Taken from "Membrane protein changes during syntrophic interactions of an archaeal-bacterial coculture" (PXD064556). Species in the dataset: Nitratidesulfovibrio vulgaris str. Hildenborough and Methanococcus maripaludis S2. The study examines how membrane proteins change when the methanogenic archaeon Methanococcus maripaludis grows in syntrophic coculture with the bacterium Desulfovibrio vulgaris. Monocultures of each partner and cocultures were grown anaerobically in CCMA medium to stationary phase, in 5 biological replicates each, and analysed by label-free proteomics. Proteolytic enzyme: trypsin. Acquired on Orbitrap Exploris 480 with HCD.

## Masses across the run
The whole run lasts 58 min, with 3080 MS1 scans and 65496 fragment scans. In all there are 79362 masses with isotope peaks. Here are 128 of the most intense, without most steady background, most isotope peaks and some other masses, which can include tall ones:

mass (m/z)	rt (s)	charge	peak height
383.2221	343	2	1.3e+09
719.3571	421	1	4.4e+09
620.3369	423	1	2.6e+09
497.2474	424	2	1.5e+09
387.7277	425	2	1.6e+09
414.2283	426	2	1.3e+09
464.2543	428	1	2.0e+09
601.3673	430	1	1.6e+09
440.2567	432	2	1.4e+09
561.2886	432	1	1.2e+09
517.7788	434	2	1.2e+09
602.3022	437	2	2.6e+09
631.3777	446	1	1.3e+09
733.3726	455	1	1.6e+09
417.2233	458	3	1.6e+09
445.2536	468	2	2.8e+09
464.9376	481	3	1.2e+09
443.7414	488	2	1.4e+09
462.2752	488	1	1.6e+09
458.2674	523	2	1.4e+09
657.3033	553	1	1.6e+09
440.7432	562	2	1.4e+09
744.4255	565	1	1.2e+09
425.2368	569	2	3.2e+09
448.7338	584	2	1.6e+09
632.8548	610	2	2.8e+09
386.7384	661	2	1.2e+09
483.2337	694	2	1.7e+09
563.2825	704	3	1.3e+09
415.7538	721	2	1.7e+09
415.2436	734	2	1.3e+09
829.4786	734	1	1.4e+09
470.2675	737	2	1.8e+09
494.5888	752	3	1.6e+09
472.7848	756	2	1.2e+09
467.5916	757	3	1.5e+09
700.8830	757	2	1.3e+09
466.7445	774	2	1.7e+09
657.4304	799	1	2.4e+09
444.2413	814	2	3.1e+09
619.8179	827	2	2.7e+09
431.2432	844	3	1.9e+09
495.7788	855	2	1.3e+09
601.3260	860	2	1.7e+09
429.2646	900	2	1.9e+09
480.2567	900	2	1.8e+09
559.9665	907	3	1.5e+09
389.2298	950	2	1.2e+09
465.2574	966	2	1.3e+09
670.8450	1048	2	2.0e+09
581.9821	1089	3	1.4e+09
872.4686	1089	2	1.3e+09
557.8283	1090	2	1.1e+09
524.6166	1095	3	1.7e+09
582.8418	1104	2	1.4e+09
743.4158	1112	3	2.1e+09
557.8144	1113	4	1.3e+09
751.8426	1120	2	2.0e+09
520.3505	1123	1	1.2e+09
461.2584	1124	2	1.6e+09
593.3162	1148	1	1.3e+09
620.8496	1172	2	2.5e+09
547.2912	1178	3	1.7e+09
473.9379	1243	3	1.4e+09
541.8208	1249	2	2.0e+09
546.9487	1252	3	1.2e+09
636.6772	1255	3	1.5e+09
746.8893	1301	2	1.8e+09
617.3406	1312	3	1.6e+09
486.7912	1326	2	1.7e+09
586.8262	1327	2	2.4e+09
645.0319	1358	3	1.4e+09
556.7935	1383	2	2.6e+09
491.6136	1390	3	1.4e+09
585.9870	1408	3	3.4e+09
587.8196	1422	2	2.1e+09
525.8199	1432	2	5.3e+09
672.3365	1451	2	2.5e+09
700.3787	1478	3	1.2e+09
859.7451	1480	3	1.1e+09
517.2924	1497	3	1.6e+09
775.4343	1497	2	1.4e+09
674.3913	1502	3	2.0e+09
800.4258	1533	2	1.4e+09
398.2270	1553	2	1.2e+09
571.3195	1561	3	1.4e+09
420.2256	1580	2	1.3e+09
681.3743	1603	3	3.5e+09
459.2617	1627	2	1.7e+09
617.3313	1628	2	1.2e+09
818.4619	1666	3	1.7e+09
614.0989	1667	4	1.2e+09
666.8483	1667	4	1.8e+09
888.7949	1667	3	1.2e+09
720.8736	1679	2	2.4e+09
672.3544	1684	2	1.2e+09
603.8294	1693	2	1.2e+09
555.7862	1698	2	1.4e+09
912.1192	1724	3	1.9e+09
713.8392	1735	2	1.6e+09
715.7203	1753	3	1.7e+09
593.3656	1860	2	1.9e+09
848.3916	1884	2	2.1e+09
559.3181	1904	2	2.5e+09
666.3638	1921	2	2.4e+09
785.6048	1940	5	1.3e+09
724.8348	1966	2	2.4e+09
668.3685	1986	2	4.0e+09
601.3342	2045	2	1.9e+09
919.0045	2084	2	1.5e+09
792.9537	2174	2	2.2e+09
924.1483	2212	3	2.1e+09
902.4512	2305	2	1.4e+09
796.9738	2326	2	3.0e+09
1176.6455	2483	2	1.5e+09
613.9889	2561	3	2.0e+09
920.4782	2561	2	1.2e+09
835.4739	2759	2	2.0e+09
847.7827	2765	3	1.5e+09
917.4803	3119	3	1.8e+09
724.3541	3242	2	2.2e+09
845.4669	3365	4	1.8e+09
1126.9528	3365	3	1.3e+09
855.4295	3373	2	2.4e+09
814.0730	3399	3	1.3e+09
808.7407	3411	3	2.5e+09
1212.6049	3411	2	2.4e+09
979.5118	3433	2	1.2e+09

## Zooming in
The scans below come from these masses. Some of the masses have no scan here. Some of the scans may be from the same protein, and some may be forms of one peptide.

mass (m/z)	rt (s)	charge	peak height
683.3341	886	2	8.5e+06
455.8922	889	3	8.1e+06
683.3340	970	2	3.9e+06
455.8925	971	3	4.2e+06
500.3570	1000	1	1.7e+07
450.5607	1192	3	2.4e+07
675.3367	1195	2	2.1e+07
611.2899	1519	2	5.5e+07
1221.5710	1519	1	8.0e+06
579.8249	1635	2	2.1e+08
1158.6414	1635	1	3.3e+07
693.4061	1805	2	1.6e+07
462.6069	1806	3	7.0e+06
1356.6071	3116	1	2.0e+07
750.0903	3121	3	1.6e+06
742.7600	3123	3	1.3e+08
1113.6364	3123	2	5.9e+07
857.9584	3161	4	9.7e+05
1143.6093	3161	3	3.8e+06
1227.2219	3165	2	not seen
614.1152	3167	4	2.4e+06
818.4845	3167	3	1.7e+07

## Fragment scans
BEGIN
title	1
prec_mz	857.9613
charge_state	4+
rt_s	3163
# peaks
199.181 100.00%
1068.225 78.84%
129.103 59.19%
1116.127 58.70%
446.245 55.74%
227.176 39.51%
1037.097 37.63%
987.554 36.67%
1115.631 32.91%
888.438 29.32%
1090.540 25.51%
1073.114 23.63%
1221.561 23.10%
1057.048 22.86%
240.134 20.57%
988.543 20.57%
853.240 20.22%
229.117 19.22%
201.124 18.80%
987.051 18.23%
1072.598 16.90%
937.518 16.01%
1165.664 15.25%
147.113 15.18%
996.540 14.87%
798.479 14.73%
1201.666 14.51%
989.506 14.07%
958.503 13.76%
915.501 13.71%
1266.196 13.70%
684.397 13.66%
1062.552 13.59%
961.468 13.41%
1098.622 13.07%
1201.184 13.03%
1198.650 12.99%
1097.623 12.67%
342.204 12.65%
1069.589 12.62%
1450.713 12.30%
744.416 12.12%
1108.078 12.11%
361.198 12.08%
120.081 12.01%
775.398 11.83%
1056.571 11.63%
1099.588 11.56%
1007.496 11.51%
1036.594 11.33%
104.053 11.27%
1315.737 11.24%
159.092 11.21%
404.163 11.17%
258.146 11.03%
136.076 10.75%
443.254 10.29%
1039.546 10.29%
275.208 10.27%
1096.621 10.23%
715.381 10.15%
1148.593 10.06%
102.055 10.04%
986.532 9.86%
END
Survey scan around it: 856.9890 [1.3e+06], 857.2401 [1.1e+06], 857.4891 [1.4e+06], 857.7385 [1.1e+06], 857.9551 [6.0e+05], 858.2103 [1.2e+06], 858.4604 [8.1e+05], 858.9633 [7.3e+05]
Fragment ions:
mz,ion
147.11,y1 +K
446.25,y4 +PAM
888.44,y8
1090.54,y10 +TT
1221.56,y11 +M
1450.71,y13 +TK
775.40,y14^2+ +V
915.50,y25^3+
958.50,y26^3+ +E
1068.23,y29^3+ +SEI
227.18,b2 +II
443.25,b4 +SE
129.10,y1-18
199.18,a2
342.20,internal ILD
102.06,imm(E)
104.05,imm(M)
Leading candidate: IISEIEEIGRILDGDILVTKMTTPDMVPAMK
Confidence: 90%

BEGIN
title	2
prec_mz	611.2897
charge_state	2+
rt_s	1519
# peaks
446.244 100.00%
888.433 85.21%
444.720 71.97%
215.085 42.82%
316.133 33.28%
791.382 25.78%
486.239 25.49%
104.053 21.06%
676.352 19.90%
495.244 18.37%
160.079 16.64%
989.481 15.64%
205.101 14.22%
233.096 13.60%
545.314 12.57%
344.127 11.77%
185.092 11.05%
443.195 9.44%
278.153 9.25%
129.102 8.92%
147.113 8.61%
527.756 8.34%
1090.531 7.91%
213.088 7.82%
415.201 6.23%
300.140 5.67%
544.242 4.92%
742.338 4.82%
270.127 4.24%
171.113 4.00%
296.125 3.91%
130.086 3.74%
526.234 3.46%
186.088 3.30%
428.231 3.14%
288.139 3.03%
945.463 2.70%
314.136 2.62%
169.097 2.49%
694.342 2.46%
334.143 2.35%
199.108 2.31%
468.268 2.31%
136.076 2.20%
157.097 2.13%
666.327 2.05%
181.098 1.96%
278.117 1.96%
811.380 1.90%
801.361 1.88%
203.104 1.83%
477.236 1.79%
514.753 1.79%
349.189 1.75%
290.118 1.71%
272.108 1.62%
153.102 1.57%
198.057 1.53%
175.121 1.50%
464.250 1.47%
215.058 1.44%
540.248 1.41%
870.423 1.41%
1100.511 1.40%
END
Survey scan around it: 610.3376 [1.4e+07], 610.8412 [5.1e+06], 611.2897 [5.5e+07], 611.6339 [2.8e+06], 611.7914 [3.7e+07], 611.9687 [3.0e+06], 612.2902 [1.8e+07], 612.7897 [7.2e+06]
Against scan 1, the neutral mass is about 2207.25 Da lighter. The peaks in common include scan 1's y1, y4, y8 and y10.
Fragment ions:
mz,ion
147.11,y1 +K
278.15,y2 +M
349.19,y3 +A
446.24,y4 +P
545.31,y5 +V
676.35,y6 +M
791.38,y7 +D
888.43,y8 +P
444.72,y8^2+
989.48,y9 +T
495.24,y9^2+
1090.53,y10 +T
233.10,b2 +MT
334.14,b3 +T
129.10,y1-18
130.09,y1-17
428.23,y4-18
870.42,y8-18
486.24,y9-18^2+
215.09,b2-18
316.13,b3-18
205.10,a2
169.10,internal PA
171.11,internal TP-28
181.10,internal TP-18
185.09,internal PD-28
199.11,internal TP
203.10,internal TT
213.09,internal PD
296.13,internal TPD-18
300.14,internal PAM
314.14,internal TPD
344.13,internal PDM
443.20,internal PDMV
540.25,internal PDMVP
104.05,imm(M)
Leading candidate: MTTPDMVPAMK
Confidence: 99%

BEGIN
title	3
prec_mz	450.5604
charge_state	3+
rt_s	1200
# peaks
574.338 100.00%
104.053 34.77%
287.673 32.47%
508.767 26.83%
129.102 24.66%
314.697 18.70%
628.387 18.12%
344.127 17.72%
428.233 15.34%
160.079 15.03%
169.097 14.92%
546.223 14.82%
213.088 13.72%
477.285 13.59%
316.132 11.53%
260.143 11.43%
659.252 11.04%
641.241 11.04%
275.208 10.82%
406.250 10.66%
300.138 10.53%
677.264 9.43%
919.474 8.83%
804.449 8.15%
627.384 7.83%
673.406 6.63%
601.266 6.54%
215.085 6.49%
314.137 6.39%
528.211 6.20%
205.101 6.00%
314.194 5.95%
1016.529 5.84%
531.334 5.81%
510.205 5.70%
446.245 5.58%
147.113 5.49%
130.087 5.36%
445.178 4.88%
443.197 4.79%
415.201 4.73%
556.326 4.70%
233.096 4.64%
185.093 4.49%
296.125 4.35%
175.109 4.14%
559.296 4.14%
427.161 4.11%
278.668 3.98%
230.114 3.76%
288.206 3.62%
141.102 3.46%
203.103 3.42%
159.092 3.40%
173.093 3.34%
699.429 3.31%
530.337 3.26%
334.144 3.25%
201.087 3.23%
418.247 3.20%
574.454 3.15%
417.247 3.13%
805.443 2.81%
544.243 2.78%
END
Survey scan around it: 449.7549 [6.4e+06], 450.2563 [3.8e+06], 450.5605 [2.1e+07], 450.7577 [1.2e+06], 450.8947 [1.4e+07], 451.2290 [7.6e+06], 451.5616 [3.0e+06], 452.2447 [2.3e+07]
Compared with scan 2, the neutral mass is about 128.09 Da heavier. Recurring here: that scan's b2, b3 and y1. Shifted by that mass: scan 2's y2 to 406.25 (y3 here), y3 to 477.29 (y4 here), y4 to 574.34 (y5 here), y5 to 673.41 (y6 here), y6 to 804.45 (y7 here).
Fragment ions:
mz,ion
147.11,y1 +K
275.21,y2 +K
406.25,y3 +M
477.29,y4 +A
574.34,y5 +P
287.67,y5^2+
673.41,y6 +V
804.45,y7 +M
919.47,y8 +D
1016.53,y9 +P
508.77,y9^2+
559.30,y10^2+ +T
233.10,b2 +MT
334.14,b3 +T
546.22,b5 +PD
677.26,b6 +M
129.10,y1-18
130.09,y1-17
215.09,b2-18
316.13,b3-18
528.21,b5-18
659.25,b6-18
205.10,a2
141.10,internal PA-28
169.10,internal PA
175.11,internal TT-28
185.09,internal PD-28
203.10,internal TT
213.09,internal PD
260.14,internal MK
296.13,internal TPD-18
300.14,internal PAM
314.14,internal TPD
344.13,internal PDM
428.23,internal PAMK
443.20,internal PDMV
445.18,internal TPDM
104.05,imm(M)
Leading candidate: MTTPDMVPAMKK
Confidence: 99%

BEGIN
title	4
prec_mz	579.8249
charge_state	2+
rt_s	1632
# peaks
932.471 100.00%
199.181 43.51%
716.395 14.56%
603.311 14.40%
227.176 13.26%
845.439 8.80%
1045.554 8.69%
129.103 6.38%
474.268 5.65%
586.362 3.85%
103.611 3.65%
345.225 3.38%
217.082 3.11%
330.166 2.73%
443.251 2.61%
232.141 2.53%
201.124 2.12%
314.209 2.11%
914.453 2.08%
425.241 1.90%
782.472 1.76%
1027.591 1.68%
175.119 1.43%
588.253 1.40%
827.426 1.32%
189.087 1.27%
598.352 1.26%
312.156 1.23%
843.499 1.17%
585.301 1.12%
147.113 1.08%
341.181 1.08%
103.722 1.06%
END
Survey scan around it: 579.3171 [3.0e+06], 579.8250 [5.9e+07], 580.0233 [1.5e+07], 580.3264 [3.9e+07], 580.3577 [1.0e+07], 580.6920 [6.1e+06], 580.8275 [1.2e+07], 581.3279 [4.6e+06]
Fragment ions:
mz,ion
175.12,y1 +R
232.14,y2 +G
345.23,y3 +I
474.27,y4 +E
603.31,y5 +E
716.40,y6 +I
845.44,y7 +E
932.47,y8 +S
1045.55,y9 +I
227.18,b2 +II
314.21,b3 +S
443.25,b4 +E
585.30,y5-18
827.43,y7-18
914.45,y8-18
425.24,b4-18
199.18,a2
189.09,internal SE-28
201.12,internal IS
217.08,internal SE
312.16,internal ISE-18
330.17,internal ISE
Leading candidate: IISEIEEIGR
Confidence: 99%

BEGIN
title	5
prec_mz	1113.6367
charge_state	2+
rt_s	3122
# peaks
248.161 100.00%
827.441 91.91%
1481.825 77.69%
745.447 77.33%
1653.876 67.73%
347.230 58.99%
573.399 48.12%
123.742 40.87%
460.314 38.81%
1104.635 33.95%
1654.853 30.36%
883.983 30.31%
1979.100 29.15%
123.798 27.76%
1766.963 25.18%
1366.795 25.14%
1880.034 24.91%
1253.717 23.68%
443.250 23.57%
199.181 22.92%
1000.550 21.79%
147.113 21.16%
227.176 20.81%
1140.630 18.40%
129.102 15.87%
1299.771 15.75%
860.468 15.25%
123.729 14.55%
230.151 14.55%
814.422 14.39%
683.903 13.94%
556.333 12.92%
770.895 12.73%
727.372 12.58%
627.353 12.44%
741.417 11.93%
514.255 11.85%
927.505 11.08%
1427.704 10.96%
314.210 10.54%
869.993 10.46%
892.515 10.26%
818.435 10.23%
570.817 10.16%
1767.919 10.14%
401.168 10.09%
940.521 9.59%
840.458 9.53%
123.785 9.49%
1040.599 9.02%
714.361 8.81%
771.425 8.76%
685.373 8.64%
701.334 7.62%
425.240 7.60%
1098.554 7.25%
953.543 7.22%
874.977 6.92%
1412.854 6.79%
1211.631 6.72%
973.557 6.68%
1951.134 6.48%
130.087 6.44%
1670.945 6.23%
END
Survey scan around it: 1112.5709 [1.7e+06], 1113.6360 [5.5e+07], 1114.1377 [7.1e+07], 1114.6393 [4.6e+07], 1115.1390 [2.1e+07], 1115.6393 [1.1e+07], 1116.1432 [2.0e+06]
Against scan 4, this peptide measures about 1067.62 Da heavier. Shared peaks include that scan's b2, b3 and b4. Shifted by that mass: that scan's y2 to 1299.77 (y12 here), y3 to 1412.85 (y13 here), y5 to 1670.95 (y15 here).
Fragment ions:
mz,ion
147.11,y1 +K
248.16,y2 +T
347.23,y3 +V
460.31,y4 +L
573.40,y5 +I
745.45,y7 +GD
860.47,y8 +D
973.56,y9 +L
1299.77,y12 +GRI
1412.85,y13 +I
1670.95,y15 +EE
892.52,y16^2+ +I
1000.55,y18^2+ +SE
227.18,b2 +II
314.21,b3 +S
443.25,b4 +E
556.33,b5 +I
685.37,b6 +E
814.42,b7 +E
927.51,b8 +I
1140.63,b10 +GR
570.82,b10^2+
1253.72,b11 +I
627.35,b11^2+
1366.80,b12 +L
683.90,b12^2+
1481.83,b13 +D
741.42,b13^2+
1653.88,b15 +GD
827.44,b15^2+
1766.96,b16 +I
883.98,b16^2+
1880.03,b17 +L
940.52,b17^2+
1979.10,b18 +V
129.10,y1-18
130.09,y1-17
230.15,y2-18
425.24,b4-18
818.44,b15-18^2+
874.98,b16-18^2+
199.18,a2
1104.64,precursor-18^2+
401.17,internal LDGD
Leading candidate: IISEIEEIGRILDGDILVTK
Confidence: 99%

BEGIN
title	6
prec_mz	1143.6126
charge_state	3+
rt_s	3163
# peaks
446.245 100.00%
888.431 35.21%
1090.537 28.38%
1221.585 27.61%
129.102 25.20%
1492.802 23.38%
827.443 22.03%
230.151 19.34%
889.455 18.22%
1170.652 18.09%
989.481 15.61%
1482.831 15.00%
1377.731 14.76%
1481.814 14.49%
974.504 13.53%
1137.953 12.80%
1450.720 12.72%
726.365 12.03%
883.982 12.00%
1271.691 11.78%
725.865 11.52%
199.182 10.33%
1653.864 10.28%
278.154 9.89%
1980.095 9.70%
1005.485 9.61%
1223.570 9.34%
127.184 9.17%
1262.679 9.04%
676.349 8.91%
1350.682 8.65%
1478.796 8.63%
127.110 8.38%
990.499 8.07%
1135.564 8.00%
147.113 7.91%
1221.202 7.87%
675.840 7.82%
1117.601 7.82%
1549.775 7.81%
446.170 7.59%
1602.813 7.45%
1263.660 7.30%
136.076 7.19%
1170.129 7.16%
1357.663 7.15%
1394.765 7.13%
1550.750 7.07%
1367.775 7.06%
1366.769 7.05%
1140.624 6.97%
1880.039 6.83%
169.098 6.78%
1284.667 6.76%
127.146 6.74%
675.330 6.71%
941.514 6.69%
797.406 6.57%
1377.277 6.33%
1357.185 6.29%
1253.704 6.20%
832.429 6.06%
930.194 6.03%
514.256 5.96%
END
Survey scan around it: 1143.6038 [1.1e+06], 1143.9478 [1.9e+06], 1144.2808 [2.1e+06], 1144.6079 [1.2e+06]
Same neutral mass as scan 1, in a different charge state and at about the same time. The peaks in common include that scan's y1, y4, y8, y10, y11 and y13.
Fragment ions:
mz,ion
147.11,y1 +K
278.15,y2 +M
446.25,y4 +PA
676.35,y6 +MV
888.43,y8 +PD
989.48,y9 +T
1090.54,y10 +T
1221.59,y11 +M
675.33,y12^2+ +K
1450.72,y13 +T
725.87,y13^2+
1549.78,y14 +V
974.50,y18^2+
1140.62,b10
1253.70,b11 +I
1366.77,b12 +L
1481.81,b13 +D
1653.86,b15 +GD
827.44,b15^2+
883.98,b16^2+ +I
1880.04,b17 +L
1170.13,b21^2+
129.10,y1-18
1262.68,b23-17^2+
199.18,a2
1137.95,precursor-17^3+
169.10,internal PA
230.15,internal TK
726.37,y13^2+ iso1
1367.78,b12 iso1
Leading candidate: IISEIEEIGRILDGDILVTKMTTPDMVPAMK
Confidence: 99%

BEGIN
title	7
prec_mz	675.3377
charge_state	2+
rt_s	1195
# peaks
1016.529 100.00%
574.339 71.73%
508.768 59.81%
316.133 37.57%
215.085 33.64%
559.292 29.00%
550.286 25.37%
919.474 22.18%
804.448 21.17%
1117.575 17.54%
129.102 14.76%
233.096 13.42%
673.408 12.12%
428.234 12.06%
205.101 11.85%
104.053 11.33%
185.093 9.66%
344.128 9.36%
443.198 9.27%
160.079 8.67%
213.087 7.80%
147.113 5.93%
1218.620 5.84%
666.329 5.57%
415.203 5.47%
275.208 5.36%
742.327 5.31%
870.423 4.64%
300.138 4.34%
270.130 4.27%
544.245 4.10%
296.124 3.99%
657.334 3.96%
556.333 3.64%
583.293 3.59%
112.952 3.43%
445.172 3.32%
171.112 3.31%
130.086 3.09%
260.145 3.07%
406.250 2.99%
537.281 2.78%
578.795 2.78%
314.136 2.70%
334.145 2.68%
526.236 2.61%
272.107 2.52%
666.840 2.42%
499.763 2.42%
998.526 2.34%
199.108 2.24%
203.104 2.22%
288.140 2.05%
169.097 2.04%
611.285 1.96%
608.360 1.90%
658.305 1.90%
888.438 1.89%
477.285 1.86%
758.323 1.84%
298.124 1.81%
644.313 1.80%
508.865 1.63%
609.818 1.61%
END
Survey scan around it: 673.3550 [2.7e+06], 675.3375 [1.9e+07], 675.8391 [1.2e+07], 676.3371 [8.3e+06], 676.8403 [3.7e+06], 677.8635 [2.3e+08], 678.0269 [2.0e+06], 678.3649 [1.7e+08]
Same neutral mass as scan 3, at another charge and at about the same time. The peaks in common include scan 3's y4, y5, y6, y7, y8, y9, y9^2+ and y10^2+.
Fragment ions:
mz,ion
147.11,y1 +K
275.21,y2 +K
406.25,y3 +M
477.29,y4 +A
574.34,y5 +P
673.41,y6 +V
804.45,y7 +M
919.47,y8 +D
1016.53,y9 +P
508.77,y9^2+
1117.58,y10 +T
559.29,y10^2+
1218.62,y11 +T
609.82,y11^2+
233.10,b2 +MT
334.15,b3 +T
129.10,y1-18
130.09,y1-17
998.53,y9-18
499.76,y9-18^2+
550.29,y10-18^2+
215.09,b2-18
316.13,b3-18
758.32,b7-18
205.10,a2
666.33,precursor-18^2+
169.10,internal PA
171.11,internal TP-28
185.09,internal PD-28
199.11,internal TP
203.10,internal TT
213.09,internal PD
260.15,internal MK
296.12,internal TPD-18
300.14,internal PAM
314.14,internal TPD
344.13,internal PDM
428.23,internal PAMK
443.20,internal PDMV
445.17,internal TPDM
611.29,internal PDMVPA
104.05,imm(M)
Leading candidate: MTTPDMVPAMKK
Confidence: 99%

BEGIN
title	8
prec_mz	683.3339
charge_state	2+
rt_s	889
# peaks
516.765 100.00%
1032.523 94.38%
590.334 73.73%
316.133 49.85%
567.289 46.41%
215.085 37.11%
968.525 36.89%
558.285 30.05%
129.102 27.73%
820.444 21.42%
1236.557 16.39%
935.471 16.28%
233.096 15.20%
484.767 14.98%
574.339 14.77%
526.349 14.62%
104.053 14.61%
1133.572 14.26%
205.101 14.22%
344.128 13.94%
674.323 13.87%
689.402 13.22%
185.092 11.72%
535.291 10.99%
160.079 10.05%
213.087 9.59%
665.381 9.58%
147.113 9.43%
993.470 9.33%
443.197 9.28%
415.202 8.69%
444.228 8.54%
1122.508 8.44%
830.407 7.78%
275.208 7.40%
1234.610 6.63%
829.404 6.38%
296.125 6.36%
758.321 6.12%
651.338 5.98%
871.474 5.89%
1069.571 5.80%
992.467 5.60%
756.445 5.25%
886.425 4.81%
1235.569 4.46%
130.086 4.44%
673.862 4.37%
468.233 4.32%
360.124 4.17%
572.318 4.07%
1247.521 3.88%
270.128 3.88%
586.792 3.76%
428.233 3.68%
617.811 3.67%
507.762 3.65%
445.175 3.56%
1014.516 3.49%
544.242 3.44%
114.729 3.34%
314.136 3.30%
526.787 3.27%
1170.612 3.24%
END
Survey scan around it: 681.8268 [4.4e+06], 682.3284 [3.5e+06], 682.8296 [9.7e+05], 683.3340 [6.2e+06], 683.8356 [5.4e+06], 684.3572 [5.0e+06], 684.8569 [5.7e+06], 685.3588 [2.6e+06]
Relative to scan 7, this peptide measures about 15.99 Da heavier. Shared peaks include that scan's b2, y1 and y2. Moved by the same mass: scan 7's y5 to 590.33, y6 to 689.40, y7 to 820.44, y8 to 935.47, y9 to 1032.52.
Fragment ions:
mz,ion
147.11,y1 +K
275.21,y2 +K
590.33,y5 +PAM(ox)
689.40,y6 +V
820.44,y7 +M
935.47,y8 +D
1032.52,y9 +P
516.77,y9^2+
1133.57,y10 +T
567.29,y10^2+
1234.61,y11 +T
617.81,y11^2+
233.10,b2 +MT
129.10,y1-18
130.09,y1-17
756.45,y7-64
871.47,y8-64
968.53,y9-64
1014.52,y9-18
484.77,y9-64^2+
507.76,y9-18^2+
1069.57,y10-64
535.29,y10-64^2+
558.29,y10-18^2+
215.09,b2-18
316.13,b3-18
758.32,b7-18
205.10,a2
651.34,precursor-64^2+
674.32,precursor-18^2+
185.09,internal PD-28
213.09,internal PD
296.13,internal TPD-18
314.14,internal TPD
344.13,internal PDM
415.20,internal VPAM(ox)
443.20,internal PDMV
444.23,internal PAM(ox)K
445.18,internal TPDM
104.05,imm(M)
Leading candidate: MTTPDMVPAM(ox)KK
Confidence: 99%

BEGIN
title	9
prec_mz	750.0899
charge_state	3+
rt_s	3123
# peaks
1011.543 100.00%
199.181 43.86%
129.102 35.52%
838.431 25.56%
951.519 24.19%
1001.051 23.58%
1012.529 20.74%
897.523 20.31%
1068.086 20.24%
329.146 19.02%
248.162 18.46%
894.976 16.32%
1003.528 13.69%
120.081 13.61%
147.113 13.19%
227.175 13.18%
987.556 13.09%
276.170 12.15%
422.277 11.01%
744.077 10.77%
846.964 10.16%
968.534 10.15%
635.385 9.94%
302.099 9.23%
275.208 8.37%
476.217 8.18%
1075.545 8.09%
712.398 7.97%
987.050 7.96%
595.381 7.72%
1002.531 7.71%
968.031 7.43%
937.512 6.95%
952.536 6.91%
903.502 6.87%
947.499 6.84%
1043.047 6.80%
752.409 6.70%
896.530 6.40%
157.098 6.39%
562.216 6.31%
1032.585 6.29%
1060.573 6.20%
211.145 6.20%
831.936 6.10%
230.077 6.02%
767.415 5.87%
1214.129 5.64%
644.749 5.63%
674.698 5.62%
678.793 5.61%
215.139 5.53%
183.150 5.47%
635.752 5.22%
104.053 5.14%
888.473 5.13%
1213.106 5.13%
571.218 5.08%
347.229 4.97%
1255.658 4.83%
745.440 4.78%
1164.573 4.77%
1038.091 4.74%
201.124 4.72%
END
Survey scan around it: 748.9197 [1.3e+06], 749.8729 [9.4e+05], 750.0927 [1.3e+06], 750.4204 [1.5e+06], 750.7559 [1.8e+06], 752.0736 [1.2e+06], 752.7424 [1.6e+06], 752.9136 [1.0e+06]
Relative to scan 5, this peptide measures about 21.99 Da heavier. The peaks in common include that scan's b2, y1, y2, y3 and y7. Shifted by that mass, divided by the ion's charge: that scan's b13^2+ to 752.41, b15^2+ to 838.43, b16^2+ to 894.98, b17^2+ to 951.52, y16^2+ to 903.50.
Fragment ions:
mz,ion
147.11,y1 +K
248.16,y2 +T
347.23,y3 +V
745.44,y7
846.96,y15^2+
903.50,y16^2+ +I
968.03,y17^2+ +E
1011.54,y18^2+ +S
674.70,y18^3+
1068.09,y19^2+ +I
712.40,y19^3+
227.18,b2 +II
752.41,b13^2+
838.43,b15^2+ +GD
894.98,b16^2+ +I
951.52,b17^2+ +L
1001.05,b18^2+ +V
129.10,y1-18
1002.53,y18-18^2+
199.18,a2
744.08,precursor-18^3+
201.12,internal IS
968.53,y17^2+ iso1
Leading candidate: IISEIEEIGRILDGDILVTK, carrying a sodium ion in place of a proton (+21.982 Da) at an undetermined site
Confidence: 90%

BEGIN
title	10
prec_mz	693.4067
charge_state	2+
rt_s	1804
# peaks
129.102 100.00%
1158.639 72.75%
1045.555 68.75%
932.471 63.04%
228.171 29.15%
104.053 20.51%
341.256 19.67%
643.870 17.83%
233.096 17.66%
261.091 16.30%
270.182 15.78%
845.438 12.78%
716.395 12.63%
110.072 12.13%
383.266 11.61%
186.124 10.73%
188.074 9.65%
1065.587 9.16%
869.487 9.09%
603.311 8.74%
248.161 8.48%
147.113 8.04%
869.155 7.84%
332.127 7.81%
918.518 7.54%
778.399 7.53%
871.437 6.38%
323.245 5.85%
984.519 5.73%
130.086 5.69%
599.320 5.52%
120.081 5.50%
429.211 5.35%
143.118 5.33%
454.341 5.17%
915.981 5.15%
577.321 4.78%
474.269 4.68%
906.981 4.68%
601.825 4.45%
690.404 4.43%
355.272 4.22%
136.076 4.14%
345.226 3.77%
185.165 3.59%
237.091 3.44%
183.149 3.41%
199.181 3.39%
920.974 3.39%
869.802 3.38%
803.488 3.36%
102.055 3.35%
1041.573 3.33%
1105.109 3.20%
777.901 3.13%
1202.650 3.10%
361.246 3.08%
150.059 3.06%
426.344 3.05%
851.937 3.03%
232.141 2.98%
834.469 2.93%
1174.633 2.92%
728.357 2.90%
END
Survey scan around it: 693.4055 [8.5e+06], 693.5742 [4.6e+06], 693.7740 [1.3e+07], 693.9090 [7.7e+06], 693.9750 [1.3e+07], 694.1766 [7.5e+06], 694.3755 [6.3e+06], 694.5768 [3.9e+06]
Relative to scan 4, the neutral mass is about 227.16 Da heavier. The peaks in common include scan 4's y2, y3, y4, y5, y6, y7, y8 and y9. Shifted by that mass: that scan's b2 to 454.34 (b4 here).
Fragment ions:
mz,ion
232.14,y2 +GR
345.23,y3 +I
474.27,y4 +E
603.31,y5 +E
716.40,y6 +I
845.44,y7 +E
932.47,y8 +S
1045.56,y9 +I
1158.64,y10 +I
643.87,y11^2+ +K
228.17,b2 +VK
341.26,b3 +I
454.34,b4 +I
323.25,b3-18
426.34,a4
355.27,internal KII
102.06,imm(E)
Leading candidate: VKIISEIEEIGR
Confidence: 99%

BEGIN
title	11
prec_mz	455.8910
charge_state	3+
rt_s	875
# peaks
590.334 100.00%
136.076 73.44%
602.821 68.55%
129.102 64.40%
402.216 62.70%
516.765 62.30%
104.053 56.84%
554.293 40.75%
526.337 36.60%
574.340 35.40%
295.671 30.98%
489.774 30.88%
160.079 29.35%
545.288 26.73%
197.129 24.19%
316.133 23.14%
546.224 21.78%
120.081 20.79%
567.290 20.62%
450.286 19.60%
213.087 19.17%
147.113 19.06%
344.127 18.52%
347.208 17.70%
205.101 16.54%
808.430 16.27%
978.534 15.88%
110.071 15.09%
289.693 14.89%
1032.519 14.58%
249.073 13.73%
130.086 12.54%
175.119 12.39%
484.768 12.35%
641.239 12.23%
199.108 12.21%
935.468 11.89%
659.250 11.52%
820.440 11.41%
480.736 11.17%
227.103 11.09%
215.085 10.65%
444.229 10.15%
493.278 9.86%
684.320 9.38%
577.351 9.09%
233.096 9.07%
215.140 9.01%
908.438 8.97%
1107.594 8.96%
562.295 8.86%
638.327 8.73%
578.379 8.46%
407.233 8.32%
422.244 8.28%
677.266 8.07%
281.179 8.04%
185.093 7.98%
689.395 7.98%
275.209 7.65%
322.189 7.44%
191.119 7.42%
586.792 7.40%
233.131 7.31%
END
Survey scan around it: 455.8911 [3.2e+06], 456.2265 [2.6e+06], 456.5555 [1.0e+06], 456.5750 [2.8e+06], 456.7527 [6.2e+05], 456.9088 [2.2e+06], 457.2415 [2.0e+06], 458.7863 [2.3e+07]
The same neutral mass as scan 8, in a different charge state and at about the same time. Shared peaks include scan 8's y2, y5, y6, y7, y8, y9, y9^2+ and y10^2+.
Fragment ions:
mz,ion
147.11,y1 +K
275.21,y2 +K
422.24,y3 +M(ox)
493.28,y4 +A
590.33,y5 +P
295.67,y5^2+
689.40,y6 +V
820.44,y7 +M
935.47,y8 +D
1032.52,y9 +P
516.77,y9^2+
567.29,y10^2+ +T
233.10,b2 +MT
546.22,b5 +TPD
677.27,b6 +M
129.10,y1-18
130.09,y1-17
526.34,y5-64
402.22,y7-17^2+
484.77,y9-64^2+
215.09,b2-18
316.13,b3-18
659.25,b6-18
205.10,a2
344.13,internal PDM
444.23,internal PAM(ox)K
104.05,imm(M)
Leading candidate: MTTPDMVPAM(ox)KK
Confidence: 99%
Looks chimeric with: YPEGIDDKKFR, 3+, precursor 456.57. Ions: y1 175.12, y2 322.19, y3 450.29, y4 578.38, y6 808.43, y8 978.53

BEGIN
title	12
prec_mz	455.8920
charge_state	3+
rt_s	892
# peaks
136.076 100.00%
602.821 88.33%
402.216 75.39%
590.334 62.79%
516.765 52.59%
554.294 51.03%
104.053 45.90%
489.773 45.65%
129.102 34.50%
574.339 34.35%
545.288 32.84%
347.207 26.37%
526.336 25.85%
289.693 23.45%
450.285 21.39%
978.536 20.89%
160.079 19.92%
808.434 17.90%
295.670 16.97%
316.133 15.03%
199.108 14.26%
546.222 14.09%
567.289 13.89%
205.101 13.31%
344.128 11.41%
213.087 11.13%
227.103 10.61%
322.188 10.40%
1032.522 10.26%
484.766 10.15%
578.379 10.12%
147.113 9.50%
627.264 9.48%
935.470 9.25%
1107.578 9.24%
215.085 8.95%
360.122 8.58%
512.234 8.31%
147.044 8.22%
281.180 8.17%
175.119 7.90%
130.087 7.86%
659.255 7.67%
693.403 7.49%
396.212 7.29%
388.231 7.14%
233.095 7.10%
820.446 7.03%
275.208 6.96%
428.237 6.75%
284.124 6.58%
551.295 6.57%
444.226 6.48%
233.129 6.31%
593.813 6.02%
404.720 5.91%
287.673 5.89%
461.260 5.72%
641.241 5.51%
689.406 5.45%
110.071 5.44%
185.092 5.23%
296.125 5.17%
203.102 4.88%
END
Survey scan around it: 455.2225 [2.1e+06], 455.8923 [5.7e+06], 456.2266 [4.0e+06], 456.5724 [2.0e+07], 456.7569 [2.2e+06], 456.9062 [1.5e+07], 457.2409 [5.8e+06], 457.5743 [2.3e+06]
Same neutral mass as scan 8, at another charge and at about the same time. Shared peaks include scan 8's y2, y5, y6, y7, y8, y9, y9^2+ and y10^2+.
Fragment ions:
mz,ion
147.11,y1 +K
275.21,y2 +K
590.33,y5 +PAM(ox)
295.67,y5^2+
689.41,y6 +V
820.45,y7 +M
935.47,y8 +D
1032.52,y9 +P
516.77,y9^2+
567.29,y10^2+ +T
233.10,b2 +MT
546.22,b5 +TPD
129.10,y1-18
130.09,y1-17
526.34,y5-64
402.22,y7-17^2+
484.77,y9-64^2+
215.09,b2-18
316.13,b3-18
659.26,b6-18
205.10,a2
344.13,internal PDM
444.23,internal PAM(ox)K
104.05,imm(M)
Leading candidate: MTTPDMVPAM(ox)KK
Confidence: 99%
Looks chimeric with: YPEGIDDKKFR, 3+, precursor 456.57. Ions: y1 175.12, y2 322.19, y3 450.29, y4 578.38, y5 693.40, y6 808.43, y8 978.54, y9 1107.58

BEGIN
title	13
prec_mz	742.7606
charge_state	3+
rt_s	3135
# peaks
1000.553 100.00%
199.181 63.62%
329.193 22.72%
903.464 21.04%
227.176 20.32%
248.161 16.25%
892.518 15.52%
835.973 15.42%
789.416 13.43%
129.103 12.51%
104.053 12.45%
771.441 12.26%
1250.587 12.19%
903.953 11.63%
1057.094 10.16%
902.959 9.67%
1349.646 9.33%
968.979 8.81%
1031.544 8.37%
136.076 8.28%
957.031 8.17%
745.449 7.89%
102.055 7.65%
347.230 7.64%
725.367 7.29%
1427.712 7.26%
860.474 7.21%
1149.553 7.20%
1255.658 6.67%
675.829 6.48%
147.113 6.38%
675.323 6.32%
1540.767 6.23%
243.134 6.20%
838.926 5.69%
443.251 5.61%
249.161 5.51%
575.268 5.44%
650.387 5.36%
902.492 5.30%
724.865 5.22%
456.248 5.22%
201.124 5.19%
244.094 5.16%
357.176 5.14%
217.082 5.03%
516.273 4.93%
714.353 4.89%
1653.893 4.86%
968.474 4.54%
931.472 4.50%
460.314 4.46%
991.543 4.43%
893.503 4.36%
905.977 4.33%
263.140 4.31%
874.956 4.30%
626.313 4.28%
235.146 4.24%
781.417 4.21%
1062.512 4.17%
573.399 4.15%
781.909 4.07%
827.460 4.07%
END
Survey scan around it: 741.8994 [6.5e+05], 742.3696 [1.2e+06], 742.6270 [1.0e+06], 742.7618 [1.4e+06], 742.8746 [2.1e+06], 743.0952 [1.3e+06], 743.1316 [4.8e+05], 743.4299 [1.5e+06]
The same neutral mass as scan 5, in a different charge state and at about the same time. Recurring here: that scan's y2, y3, y4, y5, y7, y8, y16^2+ and y18^2+.
Fragment ions:
mz,ion
147.11,y1 +K
248.16,y2 +T
347.23,y3 +V
460.31,y4 +L
573.40,y5 +I
745.45,y7 +GD
860.47,y8 +D
650.39,y12^2+
835.97,y15^2+ +EEI
892.52,y16^2+ +I
957.03,y17^2+ +E
1000.55,y18^2+ +S
1057.09,y19^2+ +I
227.18,b2 +II
443.25,b4 +SE
129.10,y1-18
827.46,y15-17^2+
991.54,y18-18^2+
199.18,a2
201.12,internal IS
217.08,internal SE
243.13,internal EI
102.06,imm(E)
Leading candidate: IISEIEEIGRILDGDILVTK
Confidence: 99%
Looks chimeric with: LYKESPALEMGADLVVTSMDKLMDGPR, 4+, precursor 742.37. Ions: y3 329.19, b7 789.42, y8 931.47, b9 1031.54, y9 1062.51, y11 1250.59

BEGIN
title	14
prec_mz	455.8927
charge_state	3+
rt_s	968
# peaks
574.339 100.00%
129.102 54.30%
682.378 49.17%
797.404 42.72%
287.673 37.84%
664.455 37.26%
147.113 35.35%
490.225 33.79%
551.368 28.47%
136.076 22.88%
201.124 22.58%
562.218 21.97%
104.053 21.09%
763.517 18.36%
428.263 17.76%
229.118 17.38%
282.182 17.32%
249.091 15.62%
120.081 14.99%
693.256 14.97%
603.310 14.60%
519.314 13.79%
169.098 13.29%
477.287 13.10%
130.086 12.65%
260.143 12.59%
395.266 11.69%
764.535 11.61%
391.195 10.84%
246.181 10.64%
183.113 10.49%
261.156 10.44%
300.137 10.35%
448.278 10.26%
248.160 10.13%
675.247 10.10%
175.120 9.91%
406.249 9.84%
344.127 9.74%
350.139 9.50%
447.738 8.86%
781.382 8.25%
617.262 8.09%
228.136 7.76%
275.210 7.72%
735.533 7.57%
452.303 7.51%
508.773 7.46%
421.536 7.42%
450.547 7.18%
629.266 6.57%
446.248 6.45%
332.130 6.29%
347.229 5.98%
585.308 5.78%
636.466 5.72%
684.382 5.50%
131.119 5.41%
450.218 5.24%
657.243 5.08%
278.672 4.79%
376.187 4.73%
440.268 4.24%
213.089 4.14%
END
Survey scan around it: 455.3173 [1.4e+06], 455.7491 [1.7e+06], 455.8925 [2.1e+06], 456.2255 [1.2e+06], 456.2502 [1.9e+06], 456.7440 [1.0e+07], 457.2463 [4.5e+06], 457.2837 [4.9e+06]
Relative to scan 7, this peptide measures about 16.00 Da heavier. Recurring here: scan 7's y1, y2, y3, y4, y5 and y9^2+. Shifted by that mass: scan 7's b2 to 249.09, b3 to 350.14.
Fragment ions:
mz,ion
147.11,y1 +K
275.21,y2 +K
406.25,y3 +M
477.29,y4 +A
574.34,y5 +P
287.67,y5^2+
508.77,y9^2+
249.09,b2 +M(ox)T
350.14,b3 +T
562.22,b5 +PD
693.26,b6 +M
129.10,y1-18
130.09,y1-17
332.13,b3-18
629.27,b6-64
675.25,b6-18
450.22,precursor-17^3+
300.14,internal PAM
344.13,internal PDM
104.05,imm(M)
Leading candidate: M(ox)TTPDMVPAMKK
Confidence: 99%
Looks chimeric with: LDYATVTK, 2+, precursor 455.75. Ions: b2 229.12, y2 248.16, y3 347.23, y4 448.28, y5 519.31, y6 682.38, y7 797.40

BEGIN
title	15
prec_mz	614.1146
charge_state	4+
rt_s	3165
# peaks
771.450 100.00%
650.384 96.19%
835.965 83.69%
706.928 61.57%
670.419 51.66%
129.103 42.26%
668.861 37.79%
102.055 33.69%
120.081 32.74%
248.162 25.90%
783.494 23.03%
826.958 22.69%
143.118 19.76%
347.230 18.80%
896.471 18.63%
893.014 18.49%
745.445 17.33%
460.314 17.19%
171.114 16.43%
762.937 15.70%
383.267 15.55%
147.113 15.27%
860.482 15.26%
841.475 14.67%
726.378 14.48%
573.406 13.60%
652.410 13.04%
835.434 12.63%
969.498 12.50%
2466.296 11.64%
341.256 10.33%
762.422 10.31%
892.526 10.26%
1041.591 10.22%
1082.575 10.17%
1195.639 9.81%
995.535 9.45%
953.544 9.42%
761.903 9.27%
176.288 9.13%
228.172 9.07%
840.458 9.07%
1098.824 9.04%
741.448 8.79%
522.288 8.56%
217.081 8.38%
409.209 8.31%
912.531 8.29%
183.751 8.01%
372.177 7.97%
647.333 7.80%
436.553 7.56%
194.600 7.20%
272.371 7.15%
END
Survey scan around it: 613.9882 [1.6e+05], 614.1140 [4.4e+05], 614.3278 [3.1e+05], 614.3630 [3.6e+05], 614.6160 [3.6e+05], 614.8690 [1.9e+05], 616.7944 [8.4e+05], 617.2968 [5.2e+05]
Relative to scan 13, the neutral mass is about 227.17 Da heavier. Shared peaks include scan 13's y3, y4, y5, y7, y8, y12^2+, y15^2+ and y16^2+. Shifted by that mass: that scan's b4 to 670.42 (b6 here).
Fragment ions:
mz,ion
147.11,y1 +K
248.16,y2 +T
347.23,y3 +V
460.31,y4 +L
573.41,y5 +I
745.45,y7 +GD
860.48,y8 +D
650.38,y12^2+
706.93,y13^2+ +I
771.45,y14^2+ +E
835.97,y15^2+ +E
892.53,y16^2+ +I
228.17,b2 +VK
341.26,b3 +I
670.42,b6 +ISE
783.49,b7 +I
912.53,b8 +E
1041.59,b9 +E
129.10,y1-18
762.94,y14-17^2+
826.96,y15-18^2+
652.41,b6-18
143.12,internal IG-28
171.11,internal IG
217.08,internal SE
372.18,internal EIE
102.06,imm(E)
Leading candidate: VKIISEIEEIGRILDGDILVTK
Confidence: 99%

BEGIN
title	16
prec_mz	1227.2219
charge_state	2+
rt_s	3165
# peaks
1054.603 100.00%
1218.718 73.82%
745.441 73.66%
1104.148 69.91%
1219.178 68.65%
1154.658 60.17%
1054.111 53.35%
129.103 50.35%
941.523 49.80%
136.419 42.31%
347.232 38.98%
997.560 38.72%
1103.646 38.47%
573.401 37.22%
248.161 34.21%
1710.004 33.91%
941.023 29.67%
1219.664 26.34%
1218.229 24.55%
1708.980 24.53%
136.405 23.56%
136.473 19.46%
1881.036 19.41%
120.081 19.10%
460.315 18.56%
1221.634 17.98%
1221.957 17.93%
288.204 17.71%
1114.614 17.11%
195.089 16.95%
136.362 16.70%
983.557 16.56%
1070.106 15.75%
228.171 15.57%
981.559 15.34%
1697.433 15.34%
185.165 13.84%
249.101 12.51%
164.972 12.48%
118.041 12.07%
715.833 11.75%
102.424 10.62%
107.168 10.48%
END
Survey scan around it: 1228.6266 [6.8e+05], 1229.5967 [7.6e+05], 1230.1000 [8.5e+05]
The same neutral mass as scan 15, in a different charge state and at about the same time. Shared peaks include that scan's b2, y2, y3, y4, y5 and y7.
Fragment ions:
mz,ion
248.16,y2 +TK
347.23,y3 +V
460.32,y4 +L
573.40,y5 +I
745.44,y7 +GD
228.17,b2 +VK
1154.66,b10
1708.98,b15
1881.04,b17 +GD
941.02,b17^2+
997.56,b18^2+ +I
1054.11,b19^2+ +L
1103.65,b20^2+ +V
129.10,y1-18
1218.23,precursor-18^2+
1218.72,precursor-17^2+
941.52,b17^2+ iso1
1054.60,b19^2+ iso1
1104.15,b20^2+ iso1
Leading candidate: VKIISEIEEIGRILDGDILVTK
Confidence: 90%

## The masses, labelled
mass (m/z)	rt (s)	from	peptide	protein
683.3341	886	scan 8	MTTPDMVPAM(ox)KK	ppsA
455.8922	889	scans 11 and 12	MTTPDMVPAM(ox)KK	ppsA
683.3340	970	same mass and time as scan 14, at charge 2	M(ox)TTPDMVPAMKK	ppsA
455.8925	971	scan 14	M(ox)TTPDMVPAMKK	ppsA
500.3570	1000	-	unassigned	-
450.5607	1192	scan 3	MTTPDMVPAMKK	ppsA
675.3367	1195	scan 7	MTTPDMVPAMKK	ppsA
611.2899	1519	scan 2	MTTPDMVPAMK	ppsA
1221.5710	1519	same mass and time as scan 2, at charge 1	MTTPDMVPAMK	ppsA
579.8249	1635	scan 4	IISEIEEIGR	ppsA
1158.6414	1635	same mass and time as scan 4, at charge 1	IISEIEEIGR	ppsA
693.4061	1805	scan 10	VKIISEIEEIGR	ppsA
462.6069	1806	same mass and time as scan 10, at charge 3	VKIISEIEEIGR	ppsA
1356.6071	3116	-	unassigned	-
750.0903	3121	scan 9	IISEIEEIGRILDGDILVTK with a sodium ion in place of a proton (+21.982 Da) (unlocalised)	ppsA
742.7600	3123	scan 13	IISEIEEIGRILDGDILVTK	ppsA
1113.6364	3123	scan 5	IISEIEEIGRILDGDILVTK	ppsA
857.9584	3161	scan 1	IISEIEEIGRILDGDILVTKMTTPDMVPAMK	ppsA
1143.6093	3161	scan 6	IISEIEEIGRILDGDILVTKMTTPDMVPAMK	ppsA
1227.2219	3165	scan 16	VKIISEIEEIGRILDGDILVTK	ppsA
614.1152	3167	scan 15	VKIISEIEEIGRILDGDILVTK	ppsA
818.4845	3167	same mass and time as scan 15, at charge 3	VKIISEIEEIGRILDGDILVTK	ppsA

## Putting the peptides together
- Scans 1, 2, 3, 4, 5, 6, 7, 8, 9, 10, 11, 12, 13, 14, 15 and 16: 7 peptides of Phosphoenolpyruvate synthase (ppsA, Q6LY97). These scans cover residues 352-385 of its 758 residues.